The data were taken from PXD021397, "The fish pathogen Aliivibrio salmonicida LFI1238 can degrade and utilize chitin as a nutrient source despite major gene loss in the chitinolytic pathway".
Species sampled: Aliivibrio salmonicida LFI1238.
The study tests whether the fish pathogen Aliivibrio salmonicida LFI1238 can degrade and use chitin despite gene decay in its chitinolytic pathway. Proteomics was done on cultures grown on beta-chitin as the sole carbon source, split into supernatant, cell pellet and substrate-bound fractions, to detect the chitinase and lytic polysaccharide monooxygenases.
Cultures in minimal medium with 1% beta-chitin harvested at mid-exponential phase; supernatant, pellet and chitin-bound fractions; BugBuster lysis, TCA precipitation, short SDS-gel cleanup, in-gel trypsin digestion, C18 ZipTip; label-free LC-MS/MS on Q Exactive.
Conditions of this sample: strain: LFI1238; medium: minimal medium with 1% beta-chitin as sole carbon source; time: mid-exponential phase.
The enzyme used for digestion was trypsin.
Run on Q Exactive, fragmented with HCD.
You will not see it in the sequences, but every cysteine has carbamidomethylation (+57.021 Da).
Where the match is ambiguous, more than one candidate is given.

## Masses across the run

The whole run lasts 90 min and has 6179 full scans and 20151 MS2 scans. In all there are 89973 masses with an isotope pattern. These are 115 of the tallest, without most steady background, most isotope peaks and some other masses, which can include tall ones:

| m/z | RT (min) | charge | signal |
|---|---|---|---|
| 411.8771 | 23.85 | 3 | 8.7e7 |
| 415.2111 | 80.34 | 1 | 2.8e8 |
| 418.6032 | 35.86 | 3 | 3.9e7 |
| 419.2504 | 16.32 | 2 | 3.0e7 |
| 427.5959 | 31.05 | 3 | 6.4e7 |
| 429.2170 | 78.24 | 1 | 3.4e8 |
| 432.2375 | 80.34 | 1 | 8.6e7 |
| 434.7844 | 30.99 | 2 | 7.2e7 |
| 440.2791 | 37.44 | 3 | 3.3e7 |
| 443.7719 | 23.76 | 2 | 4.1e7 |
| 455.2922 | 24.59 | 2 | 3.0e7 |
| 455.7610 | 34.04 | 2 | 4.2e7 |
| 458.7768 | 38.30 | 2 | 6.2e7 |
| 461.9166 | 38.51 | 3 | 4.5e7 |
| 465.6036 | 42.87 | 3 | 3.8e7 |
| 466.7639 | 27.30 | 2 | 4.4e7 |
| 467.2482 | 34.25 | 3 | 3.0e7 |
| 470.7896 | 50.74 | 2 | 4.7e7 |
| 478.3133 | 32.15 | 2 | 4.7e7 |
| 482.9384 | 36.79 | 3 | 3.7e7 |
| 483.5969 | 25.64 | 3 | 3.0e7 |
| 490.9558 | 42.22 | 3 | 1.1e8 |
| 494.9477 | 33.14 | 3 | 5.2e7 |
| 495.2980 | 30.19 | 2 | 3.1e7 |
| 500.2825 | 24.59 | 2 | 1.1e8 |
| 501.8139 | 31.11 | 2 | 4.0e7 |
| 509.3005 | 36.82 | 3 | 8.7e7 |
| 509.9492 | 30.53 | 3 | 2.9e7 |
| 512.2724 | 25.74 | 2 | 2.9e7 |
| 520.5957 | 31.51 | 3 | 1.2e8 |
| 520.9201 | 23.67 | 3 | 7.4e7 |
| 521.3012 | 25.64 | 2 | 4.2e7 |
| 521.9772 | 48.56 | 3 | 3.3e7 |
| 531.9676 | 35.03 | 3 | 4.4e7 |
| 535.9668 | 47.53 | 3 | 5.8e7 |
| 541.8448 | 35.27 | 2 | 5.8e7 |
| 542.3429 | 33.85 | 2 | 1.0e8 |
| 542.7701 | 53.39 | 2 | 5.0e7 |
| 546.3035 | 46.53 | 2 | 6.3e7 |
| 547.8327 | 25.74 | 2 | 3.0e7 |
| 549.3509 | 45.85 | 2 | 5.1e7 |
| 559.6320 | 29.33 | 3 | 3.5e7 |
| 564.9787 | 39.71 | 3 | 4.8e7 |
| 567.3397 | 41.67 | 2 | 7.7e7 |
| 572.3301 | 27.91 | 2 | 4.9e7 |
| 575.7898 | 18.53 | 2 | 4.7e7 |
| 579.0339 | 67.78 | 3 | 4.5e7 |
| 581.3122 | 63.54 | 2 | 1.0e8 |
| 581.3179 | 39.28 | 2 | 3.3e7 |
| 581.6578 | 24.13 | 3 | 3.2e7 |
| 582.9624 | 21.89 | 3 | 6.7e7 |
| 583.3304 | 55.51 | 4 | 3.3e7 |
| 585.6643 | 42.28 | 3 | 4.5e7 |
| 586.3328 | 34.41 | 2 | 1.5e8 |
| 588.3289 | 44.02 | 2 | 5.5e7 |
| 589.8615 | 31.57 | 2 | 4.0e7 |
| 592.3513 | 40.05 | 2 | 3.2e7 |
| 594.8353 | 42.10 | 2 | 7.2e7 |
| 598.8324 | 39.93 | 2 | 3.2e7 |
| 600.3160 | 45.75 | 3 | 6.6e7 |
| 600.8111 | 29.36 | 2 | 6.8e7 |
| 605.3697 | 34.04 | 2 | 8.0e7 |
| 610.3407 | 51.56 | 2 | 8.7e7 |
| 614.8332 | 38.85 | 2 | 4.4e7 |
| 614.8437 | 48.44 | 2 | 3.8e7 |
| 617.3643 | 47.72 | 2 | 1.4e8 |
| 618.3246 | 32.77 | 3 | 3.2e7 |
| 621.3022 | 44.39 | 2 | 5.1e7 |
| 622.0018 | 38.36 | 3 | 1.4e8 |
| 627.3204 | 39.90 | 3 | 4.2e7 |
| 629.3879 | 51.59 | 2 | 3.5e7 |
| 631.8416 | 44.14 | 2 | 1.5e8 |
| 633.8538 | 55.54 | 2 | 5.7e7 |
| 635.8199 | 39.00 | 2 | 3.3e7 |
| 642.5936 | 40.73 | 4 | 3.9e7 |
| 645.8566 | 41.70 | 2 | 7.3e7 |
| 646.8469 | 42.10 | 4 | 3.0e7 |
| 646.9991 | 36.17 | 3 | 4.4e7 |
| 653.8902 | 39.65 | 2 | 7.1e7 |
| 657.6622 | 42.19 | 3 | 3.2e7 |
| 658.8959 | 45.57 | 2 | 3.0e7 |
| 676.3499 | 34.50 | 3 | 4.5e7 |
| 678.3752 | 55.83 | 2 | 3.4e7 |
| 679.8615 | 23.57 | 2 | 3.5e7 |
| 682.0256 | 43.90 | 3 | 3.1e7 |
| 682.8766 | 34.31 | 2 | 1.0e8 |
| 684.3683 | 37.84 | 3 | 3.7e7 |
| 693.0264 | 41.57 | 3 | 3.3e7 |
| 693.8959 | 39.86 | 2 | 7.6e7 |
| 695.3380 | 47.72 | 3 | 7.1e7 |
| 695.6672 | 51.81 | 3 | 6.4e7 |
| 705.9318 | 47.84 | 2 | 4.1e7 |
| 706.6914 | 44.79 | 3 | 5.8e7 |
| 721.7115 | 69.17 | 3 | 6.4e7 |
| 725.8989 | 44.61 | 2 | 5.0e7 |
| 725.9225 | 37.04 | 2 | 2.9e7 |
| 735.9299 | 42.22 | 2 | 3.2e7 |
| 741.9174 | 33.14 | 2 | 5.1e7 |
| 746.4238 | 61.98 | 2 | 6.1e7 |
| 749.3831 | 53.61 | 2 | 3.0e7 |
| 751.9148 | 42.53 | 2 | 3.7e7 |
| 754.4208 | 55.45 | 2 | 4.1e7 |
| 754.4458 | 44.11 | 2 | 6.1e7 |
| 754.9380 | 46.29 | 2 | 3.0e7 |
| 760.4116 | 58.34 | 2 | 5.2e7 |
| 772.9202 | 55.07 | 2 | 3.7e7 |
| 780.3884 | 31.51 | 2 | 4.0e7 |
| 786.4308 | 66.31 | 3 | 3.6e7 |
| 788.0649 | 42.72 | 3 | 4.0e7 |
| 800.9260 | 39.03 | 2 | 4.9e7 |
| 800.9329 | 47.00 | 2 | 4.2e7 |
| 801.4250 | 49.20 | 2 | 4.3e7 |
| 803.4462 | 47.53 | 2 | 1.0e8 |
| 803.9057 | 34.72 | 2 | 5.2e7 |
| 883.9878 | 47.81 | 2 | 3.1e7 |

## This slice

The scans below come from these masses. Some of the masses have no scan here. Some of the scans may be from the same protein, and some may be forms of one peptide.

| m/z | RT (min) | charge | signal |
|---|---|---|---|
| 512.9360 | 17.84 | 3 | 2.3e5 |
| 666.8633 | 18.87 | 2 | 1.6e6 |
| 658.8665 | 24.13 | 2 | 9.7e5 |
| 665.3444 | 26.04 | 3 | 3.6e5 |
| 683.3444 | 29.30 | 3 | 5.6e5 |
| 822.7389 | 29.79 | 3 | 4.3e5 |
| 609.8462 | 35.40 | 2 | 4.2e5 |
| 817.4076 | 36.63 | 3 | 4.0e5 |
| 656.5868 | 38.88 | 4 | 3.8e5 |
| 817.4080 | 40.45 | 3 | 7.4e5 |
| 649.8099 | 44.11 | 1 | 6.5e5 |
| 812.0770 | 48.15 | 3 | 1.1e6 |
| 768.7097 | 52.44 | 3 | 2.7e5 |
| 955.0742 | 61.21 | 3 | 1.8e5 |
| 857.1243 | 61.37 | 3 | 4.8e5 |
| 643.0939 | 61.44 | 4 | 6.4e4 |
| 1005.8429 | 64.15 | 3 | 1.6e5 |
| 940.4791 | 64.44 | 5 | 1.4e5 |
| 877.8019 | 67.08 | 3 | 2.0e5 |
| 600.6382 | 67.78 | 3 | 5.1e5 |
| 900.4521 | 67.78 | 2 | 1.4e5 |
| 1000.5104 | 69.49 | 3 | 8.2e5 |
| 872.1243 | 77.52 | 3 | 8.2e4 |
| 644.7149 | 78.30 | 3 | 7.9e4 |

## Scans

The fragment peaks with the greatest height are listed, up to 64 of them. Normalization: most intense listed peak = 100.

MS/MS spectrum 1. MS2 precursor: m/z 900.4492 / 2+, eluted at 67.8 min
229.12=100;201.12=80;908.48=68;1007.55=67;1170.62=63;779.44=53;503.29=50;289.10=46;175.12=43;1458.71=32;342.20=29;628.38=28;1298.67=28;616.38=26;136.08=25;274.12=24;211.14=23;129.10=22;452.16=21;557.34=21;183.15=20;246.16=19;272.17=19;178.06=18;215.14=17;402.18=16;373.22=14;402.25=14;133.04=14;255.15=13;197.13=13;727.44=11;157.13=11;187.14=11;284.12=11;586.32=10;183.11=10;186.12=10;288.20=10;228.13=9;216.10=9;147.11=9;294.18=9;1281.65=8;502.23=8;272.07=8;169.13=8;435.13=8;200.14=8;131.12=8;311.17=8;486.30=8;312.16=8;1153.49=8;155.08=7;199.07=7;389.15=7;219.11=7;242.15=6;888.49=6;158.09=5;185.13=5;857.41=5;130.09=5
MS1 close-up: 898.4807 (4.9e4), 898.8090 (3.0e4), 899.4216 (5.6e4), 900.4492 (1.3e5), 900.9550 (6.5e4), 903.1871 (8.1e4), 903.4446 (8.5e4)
Fragment matches: 133.04 immonium C(cam), 136.08 immonium Y, 158.09 y(1)-17, 175.12 y(1), 187.14 internal-IT-28, 197.13 internal-IT-18, 200.14 internal-NL-28, 201.12 a(2), 215.14 internal-IT, 216.10 internal-TN, 228.13 internal-NL, 229.12 b(2), 274.12 internal-LC, 288.20 y(2), 289.10 internal-CQ, 342.20 b(3), 402.18 internal-LCQ, 402.25 y(3), 452.16 internal-CQY, 502.23 b(4), 503.29 y(4), 616.38 y(5), 779.44 y(6), 908.48 y(7), 1007.55 y(8), 1170.62 y(9), 1281.65 y(10)-17, 1298.67 y(10), 1458.71 y(11)
Top candidate: DILCQYVEYITNLR [very likely, 90%]
From: ribonucleoside-diphosphate reductase (nrdB, B6EN44)

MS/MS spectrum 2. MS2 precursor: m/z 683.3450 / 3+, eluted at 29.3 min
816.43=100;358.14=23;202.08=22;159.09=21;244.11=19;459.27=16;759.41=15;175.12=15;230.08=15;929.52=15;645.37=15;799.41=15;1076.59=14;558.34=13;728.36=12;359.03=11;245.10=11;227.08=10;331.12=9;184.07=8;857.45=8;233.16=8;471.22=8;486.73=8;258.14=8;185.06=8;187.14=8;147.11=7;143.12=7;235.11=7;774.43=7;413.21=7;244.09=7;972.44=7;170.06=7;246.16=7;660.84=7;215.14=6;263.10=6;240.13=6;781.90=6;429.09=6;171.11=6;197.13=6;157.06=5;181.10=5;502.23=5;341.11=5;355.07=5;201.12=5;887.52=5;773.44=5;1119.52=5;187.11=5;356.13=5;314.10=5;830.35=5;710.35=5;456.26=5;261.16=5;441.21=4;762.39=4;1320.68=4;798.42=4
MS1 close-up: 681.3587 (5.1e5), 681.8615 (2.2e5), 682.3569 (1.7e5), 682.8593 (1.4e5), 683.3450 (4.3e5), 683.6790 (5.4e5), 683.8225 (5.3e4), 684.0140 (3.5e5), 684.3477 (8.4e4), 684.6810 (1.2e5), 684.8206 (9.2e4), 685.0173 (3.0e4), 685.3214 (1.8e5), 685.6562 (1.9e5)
Fragment matches: 143.12 internal-LG-28, 171.11 internal-LG, 175.12 y(1), 187.11 internal-SV, 202.08 a(2), 230.08 b(2), 233.16 internal-FL-28, 240.13 internal-KE-18, 244.09 internal-DQ, 245.10 internal-PM[+15.9949], 246.16 y(2), 258.14 internal-KE, 261.16 internal-FL, 341.11 b(3)-17, 358.14 b(3), 413.21 b(7)^2, 456.26 y(9)-18^2, 459.27 y(4), 471.22 b(4), 486.73 b(8)^2, 502.23 internal-KEPM[+15.9949], 558.34 y(5), 645.37 y(6), 660.84 y(12)^2, 710.35 b(6)-18, 728.36 b(6), 759.41 y(7), 798.42 y(8)-18, 799.41 y(8)-17, 816.43 y(8), 929.52 y(9), 972.44 b(8), 1076.59 y(10), 1119.52 b(9), 1320.68 y(12)
Top candidate: NDQLKEPM[+15.9949]FLGNSVNVAR [near certain, 99%]
From: ribonucleoside-diphosphate reductase (nrdB, B6EN44)

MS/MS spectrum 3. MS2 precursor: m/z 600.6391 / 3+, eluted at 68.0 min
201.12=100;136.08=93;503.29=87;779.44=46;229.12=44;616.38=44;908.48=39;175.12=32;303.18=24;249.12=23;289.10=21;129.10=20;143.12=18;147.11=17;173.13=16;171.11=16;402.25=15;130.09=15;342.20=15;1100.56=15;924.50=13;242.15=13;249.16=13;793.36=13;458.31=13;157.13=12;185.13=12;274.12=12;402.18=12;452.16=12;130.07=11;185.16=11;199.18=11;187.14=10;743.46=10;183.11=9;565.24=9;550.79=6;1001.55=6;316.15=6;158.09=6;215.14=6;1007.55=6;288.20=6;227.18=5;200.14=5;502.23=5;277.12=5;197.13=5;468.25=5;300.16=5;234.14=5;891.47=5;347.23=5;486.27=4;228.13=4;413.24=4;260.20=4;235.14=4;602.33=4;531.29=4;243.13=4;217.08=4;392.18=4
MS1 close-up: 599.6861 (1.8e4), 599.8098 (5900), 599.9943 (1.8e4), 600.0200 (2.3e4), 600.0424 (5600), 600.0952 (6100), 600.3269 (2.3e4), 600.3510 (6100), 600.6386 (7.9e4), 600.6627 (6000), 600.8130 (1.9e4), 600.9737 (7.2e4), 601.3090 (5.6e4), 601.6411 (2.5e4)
The same neutral mass as scan 1, at another charge and at about the same time. Shared peaks include scan 1's y(1), y(2), y(3), y(4), y(5), y(6), y(7) and y(8).
Fragment matches: 136.08 immonium Y, 158.09 y(1)-17, 175.12 y(1), 187.14 internal-IT-28, 197.13 internal-IT-18, 199.18 internal-IL-28, 200.14 internal-NL-28, 201.12 a(2), 215.14 internal-IT, 227.18 internal-IL, 228.13 internal-NL, 229.12 b(2), 274.12 internal-LC, 288.20 y(2), 289.10 internal-CQ, 342.20 b(3), 392.18 internal-YVE, 402.18 internal-LCQ, 402.25 y(3), 452.16 internal-CQY, 486.27 y(4)-17, 502.23 b(4), 503.29 y(4), 565.24 internal-LCQY, 616.38 y(5), 779.44 y(6), 793.36 b(6), 908.48 y(7), 1007.55 y(8)
Top candidate: DILCQYVEYITNLR [near certain, 99%]
From: ribonucleoside-diphosphate reductase (nrdB, B6EN44)

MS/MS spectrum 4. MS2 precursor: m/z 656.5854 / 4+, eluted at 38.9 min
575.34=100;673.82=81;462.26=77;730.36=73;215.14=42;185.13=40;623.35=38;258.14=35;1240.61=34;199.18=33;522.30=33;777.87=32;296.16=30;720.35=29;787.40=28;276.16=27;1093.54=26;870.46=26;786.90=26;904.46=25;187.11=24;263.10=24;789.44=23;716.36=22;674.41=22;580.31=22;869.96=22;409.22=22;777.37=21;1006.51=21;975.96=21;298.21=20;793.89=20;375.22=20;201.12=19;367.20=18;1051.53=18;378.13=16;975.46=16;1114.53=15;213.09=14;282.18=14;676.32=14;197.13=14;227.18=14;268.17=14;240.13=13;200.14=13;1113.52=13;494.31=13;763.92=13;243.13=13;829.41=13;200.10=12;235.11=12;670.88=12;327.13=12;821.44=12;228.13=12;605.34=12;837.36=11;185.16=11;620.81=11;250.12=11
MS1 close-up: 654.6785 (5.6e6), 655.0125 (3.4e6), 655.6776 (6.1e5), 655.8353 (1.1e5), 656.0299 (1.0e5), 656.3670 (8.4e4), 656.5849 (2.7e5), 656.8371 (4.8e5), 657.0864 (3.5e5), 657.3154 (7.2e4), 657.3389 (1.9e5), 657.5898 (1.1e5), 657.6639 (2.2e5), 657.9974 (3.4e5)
Fragment matches: 185.13 b(2), 187.11 internal-SV, 197.13 internal-LT-18, 199.18 internal-LL-28, 200.14 internal-NL-28, 201.12 internal-LS, 215.14 internal-LT, 227.18 internal-LL, 228.13 internal-NL, 235.11 internal-FD-28, 258.14 y(2)-18, 263.10 internal-FD, 276.16 y(2), 375.22 y(3), 378.13 internal-FDD, 409.22 b(4), 462.26 y(4), 494.31 a(5), 522.30 b(5), 575.34 y(5), 605.34 b(6)-18, 623.35 b(6), 673.82 b(12)^2, 674.41 y(6), 730.36 b(13)^2, 786.90 b(14)^2, 787.40 b(14)^2 isotope, 789.44 y(7), 904.46 y(8), 975.46 b(17)^2, 975.96 b(17)^2 isotope, 1051.53 y(9)
Top candidate: ALSHLTPTNCHNLLFDDVLSVEK [near certain, 99%]
From: Arginine deiminase (arcA, B6EMS7)

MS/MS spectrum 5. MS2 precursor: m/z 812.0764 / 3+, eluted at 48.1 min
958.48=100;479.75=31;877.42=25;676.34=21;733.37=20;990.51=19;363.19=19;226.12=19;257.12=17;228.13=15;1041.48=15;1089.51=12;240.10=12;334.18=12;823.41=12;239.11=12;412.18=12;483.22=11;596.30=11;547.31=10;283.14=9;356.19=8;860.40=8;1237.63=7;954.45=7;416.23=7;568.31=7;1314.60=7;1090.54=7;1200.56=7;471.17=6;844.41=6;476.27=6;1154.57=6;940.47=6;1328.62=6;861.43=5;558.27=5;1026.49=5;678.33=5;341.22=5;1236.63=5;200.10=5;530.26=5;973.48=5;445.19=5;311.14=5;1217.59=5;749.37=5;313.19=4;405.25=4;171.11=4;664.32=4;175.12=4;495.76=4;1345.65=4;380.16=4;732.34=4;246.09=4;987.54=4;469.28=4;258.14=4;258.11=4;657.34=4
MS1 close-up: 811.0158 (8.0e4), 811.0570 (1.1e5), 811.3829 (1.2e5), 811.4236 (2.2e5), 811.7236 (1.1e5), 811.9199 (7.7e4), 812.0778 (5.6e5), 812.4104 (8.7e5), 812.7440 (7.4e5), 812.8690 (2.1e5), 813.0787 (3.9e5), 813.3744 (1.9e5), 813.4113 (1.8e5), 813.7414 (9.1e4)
Fragment matches: 171.11 b(2), 200.10 internal-AQ, 226.12 internal-PQ, 228.13 internal-VQ, 240.10 internal-GEA-18, 246.09 internal-NM, 257.12 internal-QQ, 258.11 internal-GEA, 258.14 y(2)-18, 283.14 internal-PQG, 313.19 internal-AQI, 334.18 b(3), 341.22 internal-QIV, 356.19 internal-VQQ, 363.19 y(3), 412.18 internal-PQGE, 445.19 internal-NMAQ, 469.28 internal-QIVQ, 476.27 y(4), 479.75 y(9)^2, 483.22 internal-PQGEA, 530.26 b(5)-17, 547.31 y(5), 596.30 internal-PQGEAI, 664.32 y(12)-18^2, 678.33 b(6), 732.34 b(7)-17, 733.37 y(7), 749.37 b(7), 844.41 y(8)-17, 860.40 b(8)-17, 861.43 y(8), 877.42 b(8), 940.47 y(9)-18, 958.48 y(9), 973.48 b(9)-17, 990.51 b(9), 1200.56 y(11)-17, 1217.59 y(11), 1328.62 y(12)-17, 1345.65 y(12)
Top candidate: IGYVNMAQIVQQMPQGEAISEK [near certain, 99%]
From: Chaperone protein skp (VSAL_I2418, B6EK48)
Further peaks fit a co-eluting peptide: FYCLSMFPYPSGR (2+), giving 175.12 y(1), 311.14 b(2), 416.23 y(4), 471.17 b(3), 676.34 y(6), 823.41 y(7), 954.45 y(8), 1041.48 y(9), 1154.57 y(10), 1314.60 y(11)

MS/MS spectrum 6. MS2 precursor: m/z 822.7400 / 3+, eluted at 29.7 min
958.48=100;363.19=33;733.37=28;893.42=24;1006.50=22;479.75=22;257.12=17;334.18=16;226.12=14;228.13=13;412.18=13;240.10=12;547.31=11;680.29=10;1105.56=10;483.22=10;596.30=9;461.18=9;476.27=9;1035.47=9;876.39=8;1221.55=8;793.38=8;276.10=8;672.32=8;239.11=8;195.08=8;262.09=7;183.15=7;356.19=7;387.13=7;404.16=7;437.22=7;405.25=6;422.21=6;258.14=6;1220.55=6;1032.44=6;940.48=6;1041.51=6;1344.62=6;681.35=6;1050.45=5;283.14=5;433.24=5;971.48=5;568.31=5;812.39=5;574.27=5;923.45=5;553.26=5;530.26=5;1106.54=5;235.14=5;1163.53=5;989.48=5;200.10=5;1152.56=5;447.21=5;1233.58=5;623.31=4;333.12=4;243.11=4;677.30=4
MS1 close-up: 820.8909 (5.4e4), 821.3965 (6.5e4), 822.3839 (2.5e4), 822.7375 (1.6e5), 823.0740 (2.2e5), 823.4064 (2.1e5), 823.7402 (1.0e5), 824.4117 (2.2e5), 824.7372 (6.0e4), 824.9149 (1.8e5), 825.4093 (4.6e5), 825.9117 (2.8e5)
Against scan 5, this peptide measures about 31.99 Da heavier. Shared peaks include scan 5's b(3), y(3), y(4), y(5), y(7), y(9) and y(9)^2.
Fragment matches: 200.10 internal-AQ, 226.12 internal-PQ, 228.13 internal-VQ, 257.12 internal-QQ, 258.14 y(2)-18, 262.09 internal-NM[+15.9949], 276.10 internal-QM[+15.9949], 283.14 internal-PQG, 333.12 internal-NM[+15.9949]A, 334.18 b(3), 356.19 internal-VQQ, 363.19 y(3), 404.16 internal-QQM[+15.9949], 405.25 a(4), 412.18 internal-PQGE, 433.24 b(4), 461.18 internal-NM[+15.9949]AQ, 476.27 y(4), 479.75 y(9)^2, 483.22 internal-PQGEA, 530.26 b(5)-17, 547.31 y(5), 553.26 y(10)^2, 596.30 internal-PQGEAI, 672.32 y(12)-18^2, 677.30 b(6)-17, 733.37 y(7), 876.39 b(8)-17, 893.42 b(8), 940.48 y(9)-18, 958.48 y(9), 989.48 b(9)-17, 1006.50 b(9), 1041.51 y(10)-64, 1233.58 y(11), 1344.62 y(12)-17
Top candidate: IGYVNM[+15.9949]AQIVQQM[+15.9949]PQGEAISEK [near certain, 99%]
From: Chaperone protein skp (VSAL_I2418, B6EK48)
Further peaks fit a co-eluting peptide: EGIHPDQEGSIGPINQIEEM[+15.9949]QK (3+), giving 422.21 y(3), 437.22 b(4), 680.29 y(5), 793.38 y(6), 1035.47 y(8), 1050.45 b(10), 1163.53 b(11), 1220.55 b(12)

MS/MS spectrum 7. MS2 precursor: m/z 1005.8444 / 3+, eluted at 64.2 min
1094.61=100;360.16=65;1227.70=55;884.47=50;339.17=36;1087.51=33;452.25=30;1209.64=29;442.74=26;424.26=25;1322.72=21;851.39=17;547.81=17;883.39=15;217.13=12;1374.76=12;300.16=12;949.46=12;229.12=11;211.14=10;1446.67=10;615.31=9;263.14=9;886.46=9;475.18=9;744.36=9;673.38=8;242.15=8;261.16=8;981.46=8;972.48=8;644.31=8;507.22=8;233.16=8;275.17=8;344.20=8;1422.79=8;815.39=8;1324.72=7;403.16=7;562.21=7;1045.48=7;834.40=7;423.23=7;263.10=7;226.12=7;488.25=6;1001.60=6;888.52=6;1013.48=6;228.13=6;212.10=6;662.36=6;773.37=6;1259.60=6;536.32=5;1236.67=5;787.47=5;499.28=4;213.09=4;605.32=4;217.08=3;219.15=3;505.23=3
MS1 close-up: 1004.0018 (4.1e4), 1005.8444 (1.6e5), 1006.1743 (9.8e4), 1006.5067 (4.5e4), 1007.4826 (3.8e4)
Fragment matches: 228.13 a(3), 339.17 b(4)-64, 360.16 internal-DPF, 403.16 b(4), 423.23 y(3), 442.74 y(7)^2, 452.25 b(5)-64, 475.18 internal-DPFD, 499.28 y(8)^2, 507.22 internal-PFDF, 536.32 y(4), 547.81 y(9)^2, 605.32 y(10)^2, 644.31 b(6), 673.38 y(5), 884.47 y(7), 972.48 b(9), 1087.51 b(10), 1094.61 y(9), 1209.64 y(10), 1322.72 y(11), 1446.67 b(13)
Top candidate: APSM[+15.9949]LQQLSDPFDFVIDPLPNHLFTR isolated at M+1 [near certain, 98%]
From: Arginine deiminase (arcA, B6EMS7)

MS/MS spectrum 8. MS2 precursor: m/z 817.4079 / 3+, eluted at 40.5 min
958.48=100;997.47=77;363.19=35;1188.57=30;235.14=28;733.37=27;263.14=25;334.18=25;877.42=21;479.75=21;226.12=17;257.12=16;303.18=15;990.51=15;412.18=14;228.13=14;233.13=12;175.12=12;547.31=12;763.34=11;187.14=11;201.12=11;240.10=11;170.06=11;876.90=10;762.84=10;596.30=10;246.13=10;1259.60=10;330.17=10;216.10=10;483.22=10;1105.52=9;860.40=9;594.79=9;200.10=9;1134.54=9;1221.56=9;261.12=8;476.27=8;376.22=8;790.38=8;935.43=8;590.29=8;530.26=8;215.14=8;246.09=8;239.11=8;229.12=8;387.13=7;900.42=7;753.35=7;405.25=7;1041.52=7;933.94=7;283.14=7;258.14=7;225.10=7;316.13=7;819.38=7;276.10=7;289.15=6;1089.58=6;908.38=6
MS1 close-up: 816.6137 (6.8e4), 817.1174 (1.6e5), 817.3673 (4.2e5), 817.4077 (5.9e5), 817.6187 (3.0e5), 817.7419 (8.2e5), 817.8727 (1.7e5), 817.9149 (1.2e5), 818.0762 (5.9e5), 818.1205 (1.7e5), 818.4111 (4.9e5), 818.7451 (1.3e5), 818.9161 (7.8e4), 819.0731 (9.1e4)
Relative to scan 6, this peptide measures about 16.00 Da lighter. Shared peaks include scan 6's b(3), y(3), y(4), y(5), y(7), y(9) and y(9)^2. Shifted by that mass: that scan's b(8) to 877.42, b(9) to 990.51.
Fragment matches: 258.14 y(2)-18, 283.14 internal-PQG, 330.17 y(6)-17^2, 334.18 b(3), 363.19 y(3), 412.18 internal-PQGE, 476.27 y(4), 479.75 y(9)^2, 483.22 internal-PQGEA, 530.26 b(5)-17, 547.31 y(5), 596.30 internal-PQGEAI, 733.37 y(7), 860.40 b(8)-17, 877.42 b(8), 958.48 y(9), 990.51 b(9), 1041.52 y(10)-64, 1089.58 b(10), 1105.52 y(10)
Top candidate: IGYVNMAQIVQQM[+15.9949]PQGEAISEK [very likely, 90%]
From: Chaperone protein skp (VSAL_I2418, B6EK48)

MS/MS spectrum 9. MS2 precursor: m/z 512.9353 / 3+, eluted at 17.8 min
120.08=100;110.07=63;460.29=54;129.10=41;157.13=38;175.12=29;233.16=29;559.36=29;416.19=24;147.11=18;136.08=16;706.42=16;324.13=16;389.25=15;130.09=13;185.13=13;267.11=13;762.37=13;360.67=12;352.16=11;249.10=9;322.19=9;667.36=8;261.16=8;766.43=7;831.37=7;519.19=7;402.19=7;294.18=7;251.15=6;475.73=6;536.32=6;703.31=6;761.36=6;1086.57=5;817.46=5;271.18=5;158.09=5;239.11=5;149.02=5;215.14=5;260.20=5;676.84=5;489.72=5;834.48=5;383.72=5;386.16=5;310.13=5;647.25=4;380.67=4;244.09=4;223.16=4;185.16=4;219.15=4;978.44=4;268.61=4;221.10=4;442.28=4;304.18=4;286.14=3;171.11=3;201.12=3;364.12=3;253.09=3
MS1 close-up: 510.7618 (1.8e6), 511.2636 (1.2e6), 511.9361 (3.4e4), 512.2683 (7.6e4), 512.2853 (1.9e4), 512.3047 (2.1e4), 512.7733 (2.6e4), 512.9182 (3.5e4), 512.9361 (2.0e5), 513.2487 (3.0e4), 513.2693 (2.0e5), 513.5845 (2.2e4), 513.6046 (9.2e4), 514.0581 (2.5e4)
Fragment matches: 110.07 immonium H, 120.08 immonium F, 157.13 a(2), 158.09 y(1)-17, 171.11 internal-VA, 175.12 y(1), 185.13 b(2), 215.14 internal-TL, 223.16 internal-LH-28, 239.11 internal-HE-28, 244.09 internal-DQ, 249.10 internal-HE-18, 251.15 internal-LH, 253.09 internal-HD, 267.11 internal-HE, 271.18 y(2)-17, 304.18 b(3)-18, 322.19 b(3), 352.16 b(6)^2, 389.25 y(3), 416.19 b(7)^2, 442.28 y(4)-18, 460.29 y(4), 489.72 b(8)^2, 519.19 internal-HEHD, 559.36 y(5), 676.84 y(11)^2, 703.31 b(6), 706.42 y(6), 817.46 y(7)-17, 831.37 b(7), 834.48 y(7), 978.44 b(8), 1086.57 y(9)
Top candidate: ALHEHDQFVATLR [near certain, 99%]
From: Arginine deiminase (arcA, B6EMS7)

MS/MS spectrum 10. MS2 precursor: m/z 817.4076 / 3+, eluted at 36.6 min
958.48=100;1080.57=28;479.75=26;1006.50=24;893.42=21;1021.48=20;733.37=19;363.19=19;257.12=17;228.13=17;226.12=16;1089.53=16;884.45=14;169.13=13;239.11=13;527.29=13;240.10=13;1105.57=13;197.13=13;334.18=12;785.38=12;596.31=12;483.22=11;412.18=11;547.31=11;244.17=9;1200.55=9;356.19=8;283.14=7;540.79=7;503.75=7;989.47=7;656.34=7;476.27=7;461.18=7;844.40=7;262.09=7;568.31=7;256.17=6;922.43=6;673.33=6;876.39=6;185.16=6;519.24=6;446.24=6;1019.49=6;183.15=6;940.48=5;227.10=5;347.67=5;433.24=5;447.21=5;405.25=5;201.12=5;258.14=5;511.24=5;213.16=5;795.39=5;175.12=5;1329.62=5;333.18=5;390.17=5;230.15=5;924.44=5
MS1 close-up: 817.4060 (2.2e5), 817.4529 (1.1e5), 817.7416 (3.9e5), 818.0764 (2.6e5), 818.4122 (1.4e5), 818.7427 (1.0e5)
The same precursor as scan 8, but 4 min earlier. A modification may sit on another residue here, which would move the fragments between the two sites. The peaks in common include that scan's b(3), y(3), y(4), y(5), y(7), y(9) and y(9)^2.
Fragment matches: 185.16 internal-IV-28, 201.12 internal-IS, 213.16 internal-IV, 226.12 internal-PQ, 228.13 internal-VQ, 257.12 internal-QQ, 258.14 y(2)-18, 262.09 internal-NM[+15.9949], 283.14 internal-PQG, 334.18 b(3), 356.19 internal-VQQ, 363.19 y(3), 405.25 a(4), 412.18 internal-PQGE, 433.24 b(4), 461.18 internal-NM[+15.9949]AQ, 476.27 y(4), 479.75 y(9)^2, 483.22 internal-PQGEA, 547.31 y(5), 596.31 internal-PQGEAI, 673.33 y(12)^2, 733.37 y(7), 844.40 y(8)-17, 876.39 b(8)-17, 893.42 b(8), 940.48 y(9)-18, 958.48 y(9), 989.47 b(9)-17, 1006.50 b(9), 1089.53 y(10), 1105.57 b(10), 1200.55 y(11)-17
Top candidate: IGYVNM[+15.9949]AQIVQQMPQGEAISEK [near certain, 99%]
From: Chaperone protein skp (VSAL_I2418, B6EK48)
Further peaks fit a co-eluting peptide: IKPVGQVYLASDVPVVEEPTGPR (3+), giving 175.12 y(1), 527.29 y(5), 785.38 y(7), 884.45 y(8), 1080.57 y(10)

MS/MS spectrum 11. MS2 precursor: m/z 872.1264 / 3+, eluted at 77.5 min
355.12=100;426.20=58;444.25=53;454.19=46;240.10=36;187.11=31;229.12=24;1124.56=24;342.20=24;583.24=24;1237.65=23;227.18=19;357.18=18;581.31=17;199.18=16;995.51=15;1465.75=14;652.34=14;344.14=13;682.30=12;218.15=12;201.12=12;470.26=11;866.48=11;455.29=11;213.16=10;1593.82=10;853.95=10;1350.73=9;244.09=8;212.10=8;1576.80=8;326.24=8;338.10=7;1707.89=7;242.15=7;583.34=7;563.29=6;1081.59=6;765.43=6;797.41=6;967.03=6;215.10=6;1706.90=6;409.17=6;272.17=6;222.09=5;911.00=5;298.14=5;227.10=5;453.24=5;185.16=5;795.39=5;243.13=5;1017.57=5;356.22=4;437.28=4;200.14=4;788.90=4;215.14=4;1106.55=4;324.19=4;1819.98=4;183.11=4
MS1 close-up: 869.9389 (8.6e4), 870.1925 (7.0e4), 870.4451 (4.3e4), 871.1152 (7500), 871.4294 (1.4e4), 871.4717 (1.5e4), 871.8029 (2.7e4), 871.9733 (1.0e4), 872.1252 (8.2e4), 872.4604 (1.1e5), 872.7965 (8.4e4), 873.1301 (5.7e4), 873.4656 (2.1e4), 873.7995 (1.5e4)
Fragment matches: 185.16 internal-VL-28, 187.11 internal-DV-28, 199.18 internal-LL-28, 200.14 y(2)-18, 201.12 y(2)-17, 212.10 a(2), 213.16 internal-VL, 215.10 internal-DV, 215.14 internal-TL, 218.15 y(2), 222.09 b(2)-18, 227.10 internal-PE, 227.18 internal-LL, 229.12 internal-VE, 240.10 b(2), 242.15 internal-LQ, 243.13 internal-LE, 244.09 internal-QD, 298.14 internal-PEA, 324.19 internal-EVL-18, 326.24 internal-VLL, 338.10 b(3)-17, 342.20 internal-EVL, 344.14 internal-DVE, 355.12 b(3), 356.22 internal-LLE, 357.18 internal-LQD, 426.20 a(4), 444.25 y(4), 454.19 b(4), 455.29 internal-EVLL, 470.26 internal-LLQD, 563.29 y(5)-18, 581.31 y(5), 583.24 b(5), 652.34 y(6), 682.30 b(6), 765.43 y(7), 788.90 y(14)-17^2, 795.39 b(7), 797.41 y(14)^2, 853.95 y(15)^2, 866.48 y(8), 967.03 y(17)^2, 995.51 y(9), 1106.55 y(10)-18, 1124.56 y(10), 1237.65 y(11), 1350.73 y(12), 1465.75 y(13), 1576.80 y(14)-17, 1593.82 y(14), 1706.90 y(15), 1707.89 y(15) isotope, 1819.98 y(16)
Top candidate: [-17.0265]-QQDVEVLLLQDLLEETLAHPEAK [near certain, 99%]
From: Arginine deiminase (arcA, B6EMS7)

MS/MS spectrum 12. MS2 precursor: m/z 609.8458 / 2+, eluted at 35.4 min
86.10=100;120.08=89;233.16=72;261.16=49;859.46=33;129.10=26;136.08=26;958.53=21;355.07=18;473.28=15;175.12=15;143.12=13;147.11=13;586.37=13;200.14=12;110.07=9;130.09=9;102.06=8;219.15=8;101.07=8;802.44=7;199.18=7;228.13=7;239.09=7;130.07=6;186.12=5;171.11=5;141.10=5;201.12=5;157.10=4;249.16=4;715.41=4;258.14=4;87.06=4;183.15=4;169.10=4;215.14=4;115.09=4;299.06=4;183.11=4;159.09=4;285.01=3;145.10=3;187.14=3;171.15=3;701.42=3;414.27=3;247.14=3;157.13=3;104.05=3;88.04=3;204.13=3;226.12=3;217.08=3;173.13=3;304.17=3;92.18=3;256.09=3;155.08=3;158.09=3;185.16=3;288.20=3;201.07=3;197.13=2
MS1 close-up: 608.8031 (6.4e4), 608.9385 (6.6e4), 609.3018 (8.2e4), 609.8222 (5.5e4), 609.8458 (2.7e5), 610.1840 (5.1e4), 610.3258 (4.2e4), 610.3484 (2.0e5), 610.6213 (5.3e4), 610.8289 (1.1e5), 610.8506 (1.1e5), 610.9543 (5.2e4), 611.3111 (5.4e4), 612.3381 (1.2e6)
Fragment matches: 86.10 immonium L/I, 101.07 immonium Q, 102.06 immonium E, 120.08 immonium F, 129.10 internal-VG-28, 143.12 internal-IG-28, 157.10 internal-VG, 158.09 y(1)-17, 171.11 internal-IG, 175.12 y(1), 217.08 internal-SE, 219.15 internal-FV-28, 233.16 a(2), 247.14 internal-FV, 261.16 b(2), 288.20 y(2), 304.17 internal-FVG, 473.28 y(4), 586.37 y(5), 715.41 y(6), 802.44 y(7), 859.46 y(8), 958.53 y(9)
Top candidate: LFVGSEIGQLR [near certain, 99%]
From: Arginine deiminase (arcA, B6EMS7)

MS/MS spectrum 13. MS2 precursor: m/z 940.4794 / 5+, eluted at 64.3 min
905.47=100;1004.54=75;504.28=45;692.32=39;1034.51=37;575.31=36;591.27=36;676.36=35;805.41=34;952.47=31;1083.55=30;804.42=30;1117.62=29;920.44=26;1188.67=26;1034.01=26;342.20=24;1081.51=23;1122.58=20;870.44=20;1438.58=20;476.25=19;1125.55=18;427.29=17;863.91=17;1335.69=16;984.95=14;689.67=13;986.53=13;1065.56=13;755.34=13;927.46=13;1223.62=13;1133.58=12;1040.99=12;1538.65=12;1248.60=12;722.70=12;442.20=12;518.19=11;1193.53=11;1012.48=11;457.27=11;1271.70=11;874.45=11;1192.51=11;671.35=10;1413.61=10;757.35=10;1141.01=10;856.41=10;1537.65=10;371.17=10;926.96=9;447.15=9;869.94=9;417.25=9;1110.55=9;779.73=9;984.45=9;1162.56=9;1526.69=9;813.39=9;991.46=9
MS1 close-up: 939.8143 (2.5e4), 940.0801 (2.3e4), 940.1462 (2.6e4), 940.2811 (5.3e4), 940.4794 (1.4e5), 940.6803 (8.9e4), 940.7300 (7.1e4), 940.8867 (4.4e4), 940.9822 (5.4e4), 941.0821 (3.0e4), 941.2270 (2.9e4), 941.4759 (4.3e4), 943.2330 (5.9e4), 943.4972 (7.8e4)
Fragment matches: none made
Top candidate: unassigned

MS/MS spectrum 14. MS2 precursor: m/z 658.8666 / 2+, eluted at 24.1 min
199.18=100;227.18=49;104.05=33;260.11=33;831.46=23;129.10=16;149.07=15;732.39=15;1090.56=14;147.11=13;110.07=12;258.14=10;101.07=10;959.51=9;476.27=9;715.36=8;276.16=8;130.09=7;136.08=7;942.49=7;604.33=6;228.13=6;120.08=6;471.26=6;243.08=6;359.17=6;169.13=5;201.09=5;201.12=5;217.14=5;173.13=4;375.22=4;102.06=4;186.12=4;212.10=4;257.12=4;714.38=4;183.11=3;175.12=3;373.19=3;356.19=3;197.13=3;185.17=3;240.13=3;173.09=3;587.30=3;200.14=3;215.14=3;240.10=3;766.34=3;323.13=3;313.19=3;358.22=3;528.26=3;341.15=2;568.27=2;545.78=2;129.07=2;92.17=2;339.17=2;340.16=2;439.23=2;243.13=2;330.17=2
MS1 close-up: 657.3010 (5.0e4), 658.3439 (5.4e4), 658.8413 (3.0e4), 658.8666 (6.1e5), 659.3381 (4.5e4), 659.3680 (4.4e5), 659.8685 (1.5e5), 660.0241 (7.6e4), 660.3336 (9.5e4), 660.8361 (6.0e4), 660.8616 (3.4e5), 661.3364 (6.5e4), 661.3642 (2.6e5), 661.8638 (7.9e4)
Fragment matches: 101.07 immonium Q, 102.06 immonium E, 104.05 immonium M, 129.10 y(1)-18, 130.09 y(1)-17, 147.11 y(1), 173.13 internal-TV-28, 183.11 internal-TV-18, 199.18 a(2), 200.14 internal-QV-28, 201.12 internal-TV, 227.18 b(2), 228.13 internal-QV, 257.12 internal-QQ, 258.14 y(2)-18, 260.11 internal-MQ, 276.16 y(2), 330.17 internal-TVE, 356.19 internal-QVQ, 358.22 b(3), 359.17 internal-MQV, 373.19 internal-IMQ, 375.22 y(3), 471.26 y(8)-18^2, 476.27 y(4), 545.78 y(9)^2, 587.30 y(5)-17, 604.33 y(5), 714.38 y(6)-18, 715.36 y(6)-17, 732.39 y(6), 831.46 y(7), 959.51 y(8), 1090.56 y(9)
Top candidate: LIMQVQQTVEK [near certain, 99%]
From: Chaperone protein skp (VSAL_I2418, B6EK48)

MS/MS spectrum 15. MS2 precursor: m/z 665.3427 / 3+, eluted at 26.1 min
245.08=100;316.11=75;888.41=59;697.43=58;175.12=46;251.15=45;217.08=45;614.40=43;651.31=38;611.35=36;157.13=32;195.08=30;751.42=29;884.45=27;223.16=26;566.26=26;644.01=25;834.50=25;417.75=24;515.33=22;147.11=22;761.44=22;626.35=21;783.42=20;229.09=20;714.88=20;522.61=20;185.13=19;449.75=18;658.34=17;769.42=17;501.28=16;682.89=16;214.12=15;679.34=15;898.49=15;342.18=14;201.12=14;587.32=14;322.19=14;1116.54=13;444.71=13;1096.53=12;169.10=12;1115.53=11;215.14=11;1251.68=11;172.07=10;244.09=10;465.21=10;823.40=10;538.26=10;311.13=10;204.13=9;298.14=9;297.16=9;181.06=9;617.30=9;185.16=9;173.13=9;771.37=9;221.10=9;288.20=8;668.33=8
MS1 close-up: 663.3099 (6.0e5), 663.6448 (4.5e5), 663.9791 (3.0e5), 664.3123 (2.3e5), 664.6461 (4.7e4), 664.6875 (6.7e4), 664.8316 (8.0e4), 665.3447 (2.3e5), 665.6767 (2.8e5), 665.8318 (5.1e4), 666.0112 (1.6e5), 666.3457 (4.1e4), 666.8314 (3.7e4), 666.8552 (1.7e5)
Fragment matches: 175.12 y(1), 217.08 a(2), 245.08 b(2), 288.20 y(2), 316.11 b(3), 322.19 internal-ALH, 417.75 y(7)-64^2, 449.75 y(7)^2, 515.33 y(4), 538.26 a(5), 566.26 b(5), 614.40 y(5), 617.30 b(11)^2, 626.35 y(11)-64^2, 644.01 p-64^3, 658.34 y(11)^2, 679.34 b(6), 682.89 y(12)-64^2, 697.43 y(6)-64, 714.88 y(12)^2, 751.42 y(13)-64^2, 761.44 y(6), 783.42 y(13)^2, 834.50 y(7)-64, 898.49 y(7), 1096.53 b(10), 1251.68 y(11)-64
Top candidate: DEALHLTSTQHM[+15.9949]VNLLR [near certain, 99%]
From: ribonucleoside-diphosphate reductase (nrdB, B6EN44)

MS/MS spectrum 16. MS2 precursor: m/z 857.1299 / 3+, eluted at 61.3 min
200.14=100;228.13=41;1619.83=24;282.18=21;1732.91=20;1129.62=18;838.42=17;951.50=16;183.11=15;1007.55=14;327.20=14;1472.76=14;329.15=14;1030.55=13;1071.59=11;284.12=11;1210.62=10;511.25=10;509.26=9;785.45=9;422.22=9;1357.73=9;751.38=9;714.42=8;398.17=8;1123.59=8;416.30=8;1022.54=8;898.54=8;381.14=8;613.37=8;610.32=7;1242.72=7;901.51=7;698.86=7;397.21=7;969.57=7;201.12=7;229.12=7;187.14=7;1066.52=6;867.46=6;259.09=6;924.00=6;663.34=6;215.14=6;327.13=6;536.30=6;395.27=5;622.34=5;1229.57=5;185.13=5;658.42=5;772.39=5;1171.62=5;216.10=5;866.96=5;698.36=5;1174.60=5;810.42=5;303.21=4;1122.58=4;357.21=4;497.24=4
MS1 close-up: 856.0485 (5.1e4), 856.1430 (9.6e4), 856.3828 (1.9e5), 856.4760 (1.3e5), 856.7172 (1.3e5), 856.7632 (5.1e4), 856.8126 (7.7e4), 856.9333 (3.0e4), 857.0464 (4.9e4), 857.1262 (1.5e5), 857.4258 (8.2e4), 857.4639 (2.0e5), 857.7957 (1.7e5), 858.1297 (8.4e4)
Fragment matches: 185.13 internal-AI, 200.14 a(2), 201.12 internal-DI-28, 228.13 b(2), 229.12 internal-DI, 259.09 internal-EE, 282.18 internal-PAI, 284.12 internal-DPA, 303.21 y(2), 327.13 internal-NDP, 327.20 b(3), 329.15 internal-VND, 395.27 internal-PAII, 397.21 internal-DPAI, 398.17 internal-NDPA, 416.30 y(3), 658.42 y(5), 810.42 y(13)^2, 866.96 y(14)^2, 867.46 y(14)^2 isotope, 901.51 y(7), 1007.55 y(17)^2, 1030.55 y(8), 1129.62 y(9), 1171.62 y(20)^2, 1357.73 y(11), 1472.76 y(12), 1619.83 y(13), 1732.91 y(14)
Top candidate: NIVNDPAIIFDDIVENEEILKR [very likely, 90%]
From: ribonucleoside-diphosphate reductase (nrdB, B6EN44)

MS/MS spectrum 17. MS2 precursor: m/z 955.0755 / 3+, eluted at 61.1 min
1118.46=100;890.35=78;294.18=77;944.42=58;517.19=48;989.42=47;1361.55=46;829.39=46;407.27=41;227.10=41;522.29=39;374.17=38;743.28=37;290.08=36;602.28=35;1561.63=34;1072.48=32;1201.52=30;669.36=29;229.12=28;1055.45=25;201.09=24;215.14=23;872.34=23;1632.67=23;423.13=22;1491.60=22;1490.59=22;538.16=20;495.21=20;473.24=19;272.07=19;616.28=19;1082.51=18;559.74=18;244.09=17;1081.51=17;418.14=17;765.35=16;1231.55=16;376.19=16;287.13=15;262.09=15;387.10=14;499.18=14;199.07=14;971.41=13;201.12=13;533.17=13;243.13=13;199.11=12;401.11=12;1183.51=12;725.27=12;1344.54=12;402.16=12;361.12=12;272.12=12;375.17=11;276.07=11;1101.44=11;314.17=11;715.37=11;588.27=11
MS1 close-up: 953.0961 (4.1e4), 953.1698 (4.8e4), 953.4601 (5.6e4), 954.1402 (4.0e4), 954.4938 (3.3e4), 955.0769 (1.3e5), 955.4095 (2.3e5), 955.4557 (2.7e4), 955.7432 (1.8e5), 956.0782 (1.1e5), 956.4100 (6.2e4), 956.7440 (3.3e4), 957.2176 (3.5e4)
Fragment matches: 199.11 internal-PE-28, 201.09 internal-AE, 201.12 internal-VE-28, 215.14 internal-EI-28, 227.10 internal-PE, 229.12 internal-VE, 243.13 internal-EI, 244.09 internal-QD, 262.09 internal-EC-28, 272.07 internal-EC-18, 272.12 internal-AAE, 276.07 internal-DC, 287.13 b(3), 290.08 internal-EC, 294.18 y(2), 314.17 internal-EIA, 361.12 internal-AEC, 374.17 internal-PEF, 376.19 internal-EFV, 402.16 b(4), 407.27 y(3), 418.14 internal-CEQ, 423.13 internal-DCF, 473.24 internal-PEFV, 499.18 b(5)-18, 517.19 b(5), 522.29 y(4), 533.17 internal-CEQD, 538.16 internal-DCFD, 602.28 internal-PEFVE, 669.36 y(5), 715.37 internal-PEFVEI, 725.27 b(7)-18, 743.28 b(7), 829.39 y(6), 872.34 b(8)-18, 890.35 b(8), 944.42 y(7), 971.41 b(9)-18, 989.42 b(9), 1055.45 y(8)-17, 1072.48 y(8), 1101.44 b(10)-17, 1118.46 b(10), 1183.51 y(9)-18, 1201.52 y(9), 1231.55 b(11), 1361.55 y(10), 1490.59 y(11), 1491.60 y(11) isotope, 1561.63 y(12), 1632.67 y(13)
Top candidate: TGQDDPEFVEIAAECEQDCFDLFK [near certain, 99%]
From: ribonucleoside-diphosphate reductase (nrdB, B6EN44)

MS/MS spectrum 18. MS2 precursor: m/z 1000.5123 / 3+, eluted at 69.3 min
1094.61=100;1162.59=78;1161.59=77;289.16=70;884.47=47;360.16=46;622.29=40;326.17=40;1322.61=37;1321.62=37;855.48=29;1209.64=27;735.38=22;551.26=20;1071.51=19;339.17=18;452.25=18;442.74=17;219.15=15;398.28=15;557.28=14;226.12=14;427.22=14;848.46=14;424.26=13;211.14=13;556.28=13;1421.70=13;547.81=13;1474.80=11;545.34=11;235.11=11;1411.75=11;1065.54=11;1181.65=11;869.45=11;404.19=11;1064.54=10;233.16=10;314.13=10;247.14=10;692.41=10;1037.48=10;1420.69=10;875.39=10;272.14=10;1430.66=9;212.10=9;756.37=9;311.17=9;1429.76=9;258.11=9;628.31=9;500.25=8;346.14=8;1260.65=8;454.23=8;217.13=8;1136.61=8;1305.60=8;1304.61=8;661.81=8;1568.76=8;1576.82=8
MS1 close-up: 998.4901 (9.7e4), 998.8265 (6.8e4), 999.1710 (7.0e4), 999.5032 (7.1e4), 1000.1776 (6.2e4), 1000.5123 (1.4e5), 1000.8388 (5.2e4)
Fragment matches: 326.17 internal-IDP, 360.16 internal-DPF, 442.74 y(7)^2, 500.25 b(5), 547.81 y(9)^2, 557.28 internal-PSMLQ, 628.31 b(6), 756.37 b(7), 869.45 b(8), 884.47 y(7), 1065.54 y(18)^2, 1071.51 b(10), 1094.61 y(9), 1209.64 y(10), 1430.66 b(13)
Top candidate: APSMLQQLSDPFDFVIDPLPNHLFTR isolated at M+1 [very likely, 90%]
From: Arginine deiminase (arcA, B6EMS7)

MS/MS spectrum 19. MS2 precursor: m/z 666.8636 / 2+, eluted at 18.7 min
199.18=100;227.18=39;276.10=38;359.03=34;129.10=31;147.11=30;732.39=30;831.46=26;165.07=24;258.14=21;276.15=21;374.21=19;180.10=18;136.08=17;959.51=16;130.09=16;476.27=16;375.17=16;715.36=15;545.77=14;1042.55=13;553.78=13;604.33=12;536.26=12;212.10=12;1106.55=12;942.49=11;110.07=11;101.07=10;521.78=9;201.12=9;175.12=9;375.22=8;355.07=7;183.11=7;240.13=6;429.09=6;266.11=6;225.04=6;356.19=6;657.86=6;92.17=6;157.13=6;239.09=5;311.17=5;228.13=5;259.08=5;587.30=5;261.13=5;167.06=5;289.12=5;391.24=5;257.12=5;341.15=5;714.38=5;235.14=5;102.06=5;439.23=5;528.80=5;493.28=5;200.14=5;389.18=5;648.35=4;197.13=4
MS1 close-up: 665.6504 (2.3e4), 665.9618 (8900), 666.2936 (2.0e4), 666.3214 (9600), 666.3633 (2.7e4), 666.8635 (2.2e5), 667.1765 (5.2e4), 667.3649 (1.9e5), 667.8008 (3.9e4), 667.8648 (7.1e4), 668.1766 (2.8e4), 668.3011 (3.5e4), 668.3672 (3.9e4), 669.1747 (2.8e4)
Against scan 14, the neutral mass is about 15.99 Da heavier. The peaks in common include scan 14's y(1), y(2), y(3), y(4), y(5), y(6), y(7) and y(8). Shifted by that mass, divided by the ion's charge: that scan's b(3) to 374.21, y(9) to 1106.55, y(9)^2 to 553.78.
Fragment matches: 101.07 immonium Q, 102.06 immonium E, 129.10 y(1)-18, 130.09 y(1)-17, 147.11 y(1), 183.11 internal-TV-18, 199.18 a(2), 200.14 internal-QV-28, 201.12 internal-TV, 227.18 b(2), 228.13 internal-QV, 257.12 internal-QQ, 258.14 y(2)-18, 261.13 internal-IM[+15.9949], 276.10 internal-M[+15.9949]Q, 276.15 y(2), 356.19 internal-QVQ, 374.21 b(3), 375.17 internal-M[+15.9949]QV, 375.22 y(3), 389.18 internal-IM[+15.9949]Q, 476.27 y(4), 521.78 y(9)-64^2, 553.78 y(9)^2, 587.30 y(5)-17, 604.33 y(5), 657.86 p-18^2, 714.38 y(6)-18, 715.36 y(6)-17, 732.39 y(6), 831.46 y(7), 942.49 y(8)-17, 959.51 y(8), 1042.55 y(9)-64, 1106.55 y(9)
Top candidate: LIM[+15.9949]QVQQTVEK [near certain, 99%]
From: Chaperone protein skp (VSAL_I2418, B6EK48)

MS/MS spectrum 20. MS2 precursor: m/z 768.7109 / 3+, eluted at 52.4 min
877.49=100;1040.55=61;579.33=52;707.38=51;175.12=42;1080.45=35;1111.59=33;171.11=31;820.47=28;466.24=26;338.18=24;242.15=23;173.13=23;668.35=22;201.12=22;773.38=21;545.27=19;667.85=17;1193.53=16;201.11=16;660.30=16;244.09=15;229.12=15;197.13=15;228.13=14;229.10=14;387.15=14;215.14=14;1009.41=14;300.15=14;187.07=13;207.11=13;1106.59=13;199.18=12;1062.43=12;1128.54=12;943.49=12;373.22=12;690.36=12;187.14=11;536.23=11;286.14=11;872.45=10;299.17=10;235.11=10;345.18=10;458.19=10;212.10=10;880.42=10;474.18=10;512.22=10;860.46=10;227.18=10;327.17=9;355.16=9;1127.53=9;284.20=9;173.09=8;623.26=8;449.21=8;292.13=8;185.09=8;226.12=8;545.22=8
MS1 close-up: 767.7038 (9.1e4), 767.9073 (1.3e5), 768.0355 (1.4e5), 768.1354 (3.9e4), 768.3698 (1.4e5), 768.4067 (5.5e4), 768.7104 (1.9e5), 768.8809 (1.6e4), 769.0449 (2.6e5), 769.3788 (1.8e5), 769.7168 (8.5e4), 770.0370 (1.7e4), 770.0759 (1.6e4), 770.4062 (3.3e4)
Fragment matches: none made
Top candidate: no confident match

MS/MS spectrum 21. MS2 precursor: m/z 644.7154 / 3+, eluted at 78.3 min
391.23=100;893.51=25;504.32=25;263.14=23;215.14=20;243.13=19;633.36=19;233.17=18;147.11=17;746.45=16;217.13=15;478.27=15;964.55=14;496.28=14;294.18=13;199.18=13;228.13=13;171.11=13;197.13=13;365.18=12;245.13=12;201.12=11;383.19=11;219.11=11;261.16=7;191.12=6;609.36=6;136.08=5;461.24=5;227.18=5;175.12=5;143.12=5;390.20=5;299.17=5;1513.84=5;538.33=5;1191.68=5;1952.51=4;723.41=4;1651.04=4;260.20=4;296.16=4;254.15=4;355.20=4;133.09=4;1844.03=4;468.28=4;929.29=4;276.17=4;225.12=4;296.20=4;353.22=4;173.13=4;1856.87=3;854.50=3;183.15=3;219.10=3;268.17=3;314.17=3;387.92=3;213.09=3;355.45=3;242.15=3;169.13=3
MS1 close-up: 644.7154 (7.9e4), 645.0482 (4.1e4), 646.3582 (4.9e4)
Fragment matches: 143.12 internal-LG-28, 147.11 y(1), 171.11 internal-LG, 173.13 internal-SI-28, 191.12 internal-AF-28, 199.18 internal-IL-28, 201.12 internal-SI, 215.14 a(2), 217.13 internal-PF-28, 219.11 internal-AF, 225.12 b(2)-18, 227.18 internal-IL, 228.13 internal-LGG, 233.17 internal-FI-28, 242.15 internal-GLA, 243.13 b(2), 245.13 internal-PF, 261.16 internal-FI, 276.17 y(2)-18, 294.18 y(2), 296.16 b(3)-18, 299.17 internal-GGLA, 314.17 b(3), 383.19 b(4)-18, 390.20 internal-FIE, 391.23 y(3), 461.24 internal-AFIE, 496.28 b(5)-18, 504.32 y(4), 609.36 b(6)-18, 633.36 y(5), 746.45 y(6), 854.50 b(9), 893.51 y(7), 964.55 y(8), 1191.68 y(11)
Top candidate: ELASILLGGLAFIELPFK isolated at M+1 [near certain, 99%]
From: Arginine deiminase (arcA, B6EMS7)

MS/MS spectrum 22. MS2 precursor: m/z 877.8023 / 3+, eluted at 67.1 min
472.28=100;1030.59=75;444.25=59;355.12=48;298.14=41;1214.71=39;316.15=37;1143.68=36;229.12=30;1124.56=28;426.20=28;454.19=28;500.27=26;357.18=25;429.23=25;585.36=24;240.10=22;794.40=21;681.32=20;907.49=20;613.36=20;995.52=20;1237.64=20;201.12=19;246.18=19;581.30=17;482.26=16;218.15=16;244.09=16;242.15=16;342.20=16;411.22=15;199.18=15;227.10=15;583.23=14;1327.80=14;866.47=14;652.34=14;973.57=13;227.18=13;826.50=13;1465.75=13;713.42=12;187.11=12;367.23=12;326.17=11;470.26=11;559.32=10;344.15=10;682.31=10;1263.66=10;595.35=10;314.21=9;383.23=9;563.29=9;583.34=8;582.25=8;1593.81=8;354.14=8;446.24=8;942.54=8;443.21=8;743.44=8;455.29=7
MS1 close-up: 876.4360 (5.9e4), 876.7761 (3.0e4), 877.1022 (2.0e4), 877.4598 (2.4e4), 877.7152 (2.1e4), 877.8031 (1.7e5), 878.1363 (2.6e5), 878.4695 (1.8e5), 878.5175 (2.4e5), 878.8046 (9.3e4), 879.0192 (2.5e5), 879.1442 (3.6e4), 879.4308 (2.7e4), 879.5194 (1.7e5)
Relative to scan 11, the neutral mass is about 17.03 Da heavier. Recurring here: scan 11's y(5), y(6), y(8), y(9), y(10), y(11), y(13) and y(14).
Fragment matches: 201.12 y(2)-17, 218.15 y(2), 240.10 b(2)-17, 298.14 internal-PEA, 342.20 internal-EVL, 344.15 internal-DVE, 354.14 b(3)-18, 355.12 b(3)-17, 357.18 internal-LQD, 443.21 internal-DVEV, 444.25 y(4), 454.19 b(4)-17, 455.29 internal-EVLL, 470.26 internal-LLQD, 563.29 y(5)-18, 581.30 y(5), 582.25 b(5)-18, 583.23 b(5)-17, 652.34 y(6), 681.32 b(6)-18, 682.31 b(6)-17, 794.40 b(7)-18, 866.47 y(8), 907.49 b(8)-18, 995.52 y(9), 1124.56 y(10), 1237.64 y(11), 1263.66 b(11)-18, 1465.75 y(13), 1593.81 y(14)
Top candidate: QQDVEVLLLQDLLEETLAHPEAK [very likely, 90%]
From: Arginine deiminase (arcA, B6EMS7)
Further peaks fit a co-eluting peptide: IDSLLALGFIQLPEVK (2+), giving 229.12 b(2), 246.18 y(2), 316.15 b(3), 429.23 b(4), 472.28 y(4), 585.36 y(5), 613.36 b(6), 713.42 y(6), 826.50 y(7), 973.57 y(8), 1030.59 y(9), 1143.68 y(10), 1214.71 y(11), 1327.80 y(12)

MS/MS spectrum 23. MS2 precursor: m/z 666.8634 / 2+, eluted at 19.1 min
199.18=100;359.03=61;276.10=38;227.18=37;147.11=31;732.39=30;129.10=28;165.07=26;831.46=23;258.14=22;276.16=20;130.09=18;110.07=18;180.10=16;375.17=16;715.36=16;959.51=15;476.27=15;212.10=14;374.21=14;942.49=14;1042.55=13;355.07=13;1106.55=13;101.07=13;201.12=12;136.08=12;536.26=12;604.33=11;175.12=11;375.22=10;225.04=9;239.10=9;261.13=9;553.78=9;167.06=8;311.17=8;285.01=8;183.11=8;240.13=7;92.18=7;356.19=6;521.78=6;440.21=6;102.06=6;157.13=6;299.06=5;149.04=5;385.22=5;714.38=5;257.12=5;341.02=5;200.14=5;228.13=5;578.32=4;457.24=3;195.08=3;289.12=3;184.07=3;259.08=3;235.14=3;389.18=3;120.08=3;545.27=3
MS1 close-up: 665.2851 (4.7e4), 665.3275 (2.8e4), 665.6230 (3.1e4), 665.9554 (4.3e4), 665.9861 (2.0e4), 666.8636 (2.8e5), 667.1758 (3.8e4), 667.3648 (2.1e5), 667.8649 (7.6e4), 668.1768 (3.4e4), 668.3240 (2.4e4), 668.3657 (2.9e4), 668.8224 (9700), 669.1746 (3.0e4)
Same precursor as scan 19 and at about the same time. The peaks in common include scan 19's y(3), y(4), y(5), y(6), y(7), y(8), y(9) and y(9)^2.
Fragment matches: 101.07 immonium Q, 102.06 immonium E, 129.10 y(1)-18, 130.09 y(1)-17, 147.11 y(1), 183.11 internal-TV-18, 199.18 a(2), 200.14 internal-QV-28, 201.12 internal-TV, 227.18 b(2), 228.13 internal-QV, 257.12 internal-QQ, 258.14 y(2)-18, 261.13 internal-IM[+15.9949], 276.10 internal-M[+15.9949]Q, 276.16 y(2), 356.19 internal-QVQ, 374.21 b(3), 375.17 internal-M[+15.9949]QV, 375.22 y(3), 389.18 internal-IM[+15.9949]Q, 457.24 internal-VQQT, 476.27 y(4), 521.78 y(9)-64^2, 545.27 y(9)-17^2, 553.78 y(9)^2, 604.33 y(5), 714.38 y(6)-18, 715.36 y(6)-17, 732.39 y(6), 831.46 y(7), 942.49 y(8)-17, 959.51 y(8), 1042.55 y(9)-64, 1106.55 y(9)
Top candidate: LIM[+15.9949]QVQQTVEK [near certain, 99%]
From: Chaperone protein skp (VSAL_I2418, B6EK48)

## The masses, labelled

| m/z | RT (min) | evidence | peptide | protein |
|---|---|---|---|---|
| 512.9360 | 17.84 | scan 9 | ALHEHDQFVATLR | arcA |
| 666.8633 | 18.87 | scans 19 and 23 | LIM[+15.9949]QVQQTVEK | Chaperone protein skp (B6EK48) |
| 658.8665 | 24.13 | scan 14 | LIMQVQQTVEK | Chaperone protein skp (B6EK48) |
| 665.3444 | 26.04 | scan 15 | DEALHLTSTQHM[+15.9949]VNLLR | nrdB |
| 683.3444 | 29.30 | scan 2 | NDQLKEPM[+15.9949]FLGNSVNVAR | nrdB |
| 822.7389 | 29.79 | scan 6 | IGYVNM[+15.9949]AQIVQQM[+15.9949]PQGEAISEK | Chaperone protein skp (B6EK48) |
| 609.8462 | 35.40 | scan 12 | LFVGSEIGQLR | arcA |
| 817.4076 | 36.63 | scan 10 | IGYVNM[+15.9949]AQIVQQMPQGEAISEK | Chaperone protein skp (B6EK48) |
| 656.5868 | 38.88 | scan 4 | ALSHLTPTNCHNLLFDDVLSVEK | arcA |
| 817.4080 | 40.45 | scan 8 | IGYVNMAQIVQQM[+15.9949]PQGEAISEK | Chaperone protein skp (B6EK48) |
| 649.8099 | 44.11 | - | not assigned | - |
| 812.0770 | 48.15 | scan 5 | IGYVNMAQIVQQMPQGEAISEK | Chaperone protein skp (B6EK48) |
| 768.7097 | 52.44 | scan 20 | not assigned | - |
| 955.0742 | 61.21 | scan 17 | TGQDDPEFVEIAAECEQDCFDLFK | nrdB |
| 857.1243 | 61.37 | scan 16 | NIVNDPAIIFDDIVENEEILKR | nrdB |
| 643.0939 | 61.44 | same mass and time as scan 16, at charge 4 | NIVNDPAIIFDDIVENEEILKR | nrdB |
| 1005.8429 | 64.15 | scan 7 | APSM[+15.9949]LQQLSDPFDFVIDPLPNHLFTR isolated at M+1 | arcA |
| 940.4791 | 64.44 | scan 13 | not assigned | - |
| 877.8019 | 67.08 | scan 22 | QQDVEVLLLQDLLEETLAHPEAK | arcA |
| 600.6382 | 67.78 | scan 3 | DILCQYVEYITNLR | nrdB |
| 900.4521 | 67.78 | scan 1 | DILCQYVEYITNLR | nrdB |
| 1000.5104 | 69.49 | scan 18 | APSMLQQLSDPFDFVIDPLPNHLFTR isolated at M+1 | arcA |
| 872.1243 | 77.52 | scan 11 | [-17.0265]-QQDVEVLLLQDLLEETLAHPEAK | arcA |
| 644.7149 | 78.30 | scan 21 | ELASILLGGLAFIELPFK isolated at M+1 | arcA |

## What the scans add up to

- Scans 1, 2, 3, 15, 16 and 17: 5 peptides of ribonucleoside-diphosphate reductase (nrdB, B6EN44). These scans cover residues 11-28, 129-150, 238-278 and 303-316 of its 377 residues.
- Scans 4, 7, 9, 11, 12, 18, 21 and 22: 6 peptides of Arginine deiminase (arcA, B6EMS7). These scans cover residues 4-14, 24-82 and 114-157 of its 406 residues.
- Scans 5, 6, 8, 10, 14, 19 and 23: 2 peptides of Chaperone protein skp (VSAL_I2418, B6EK48). These scans cover residues 32-53 and 127-137 of its 171 residues.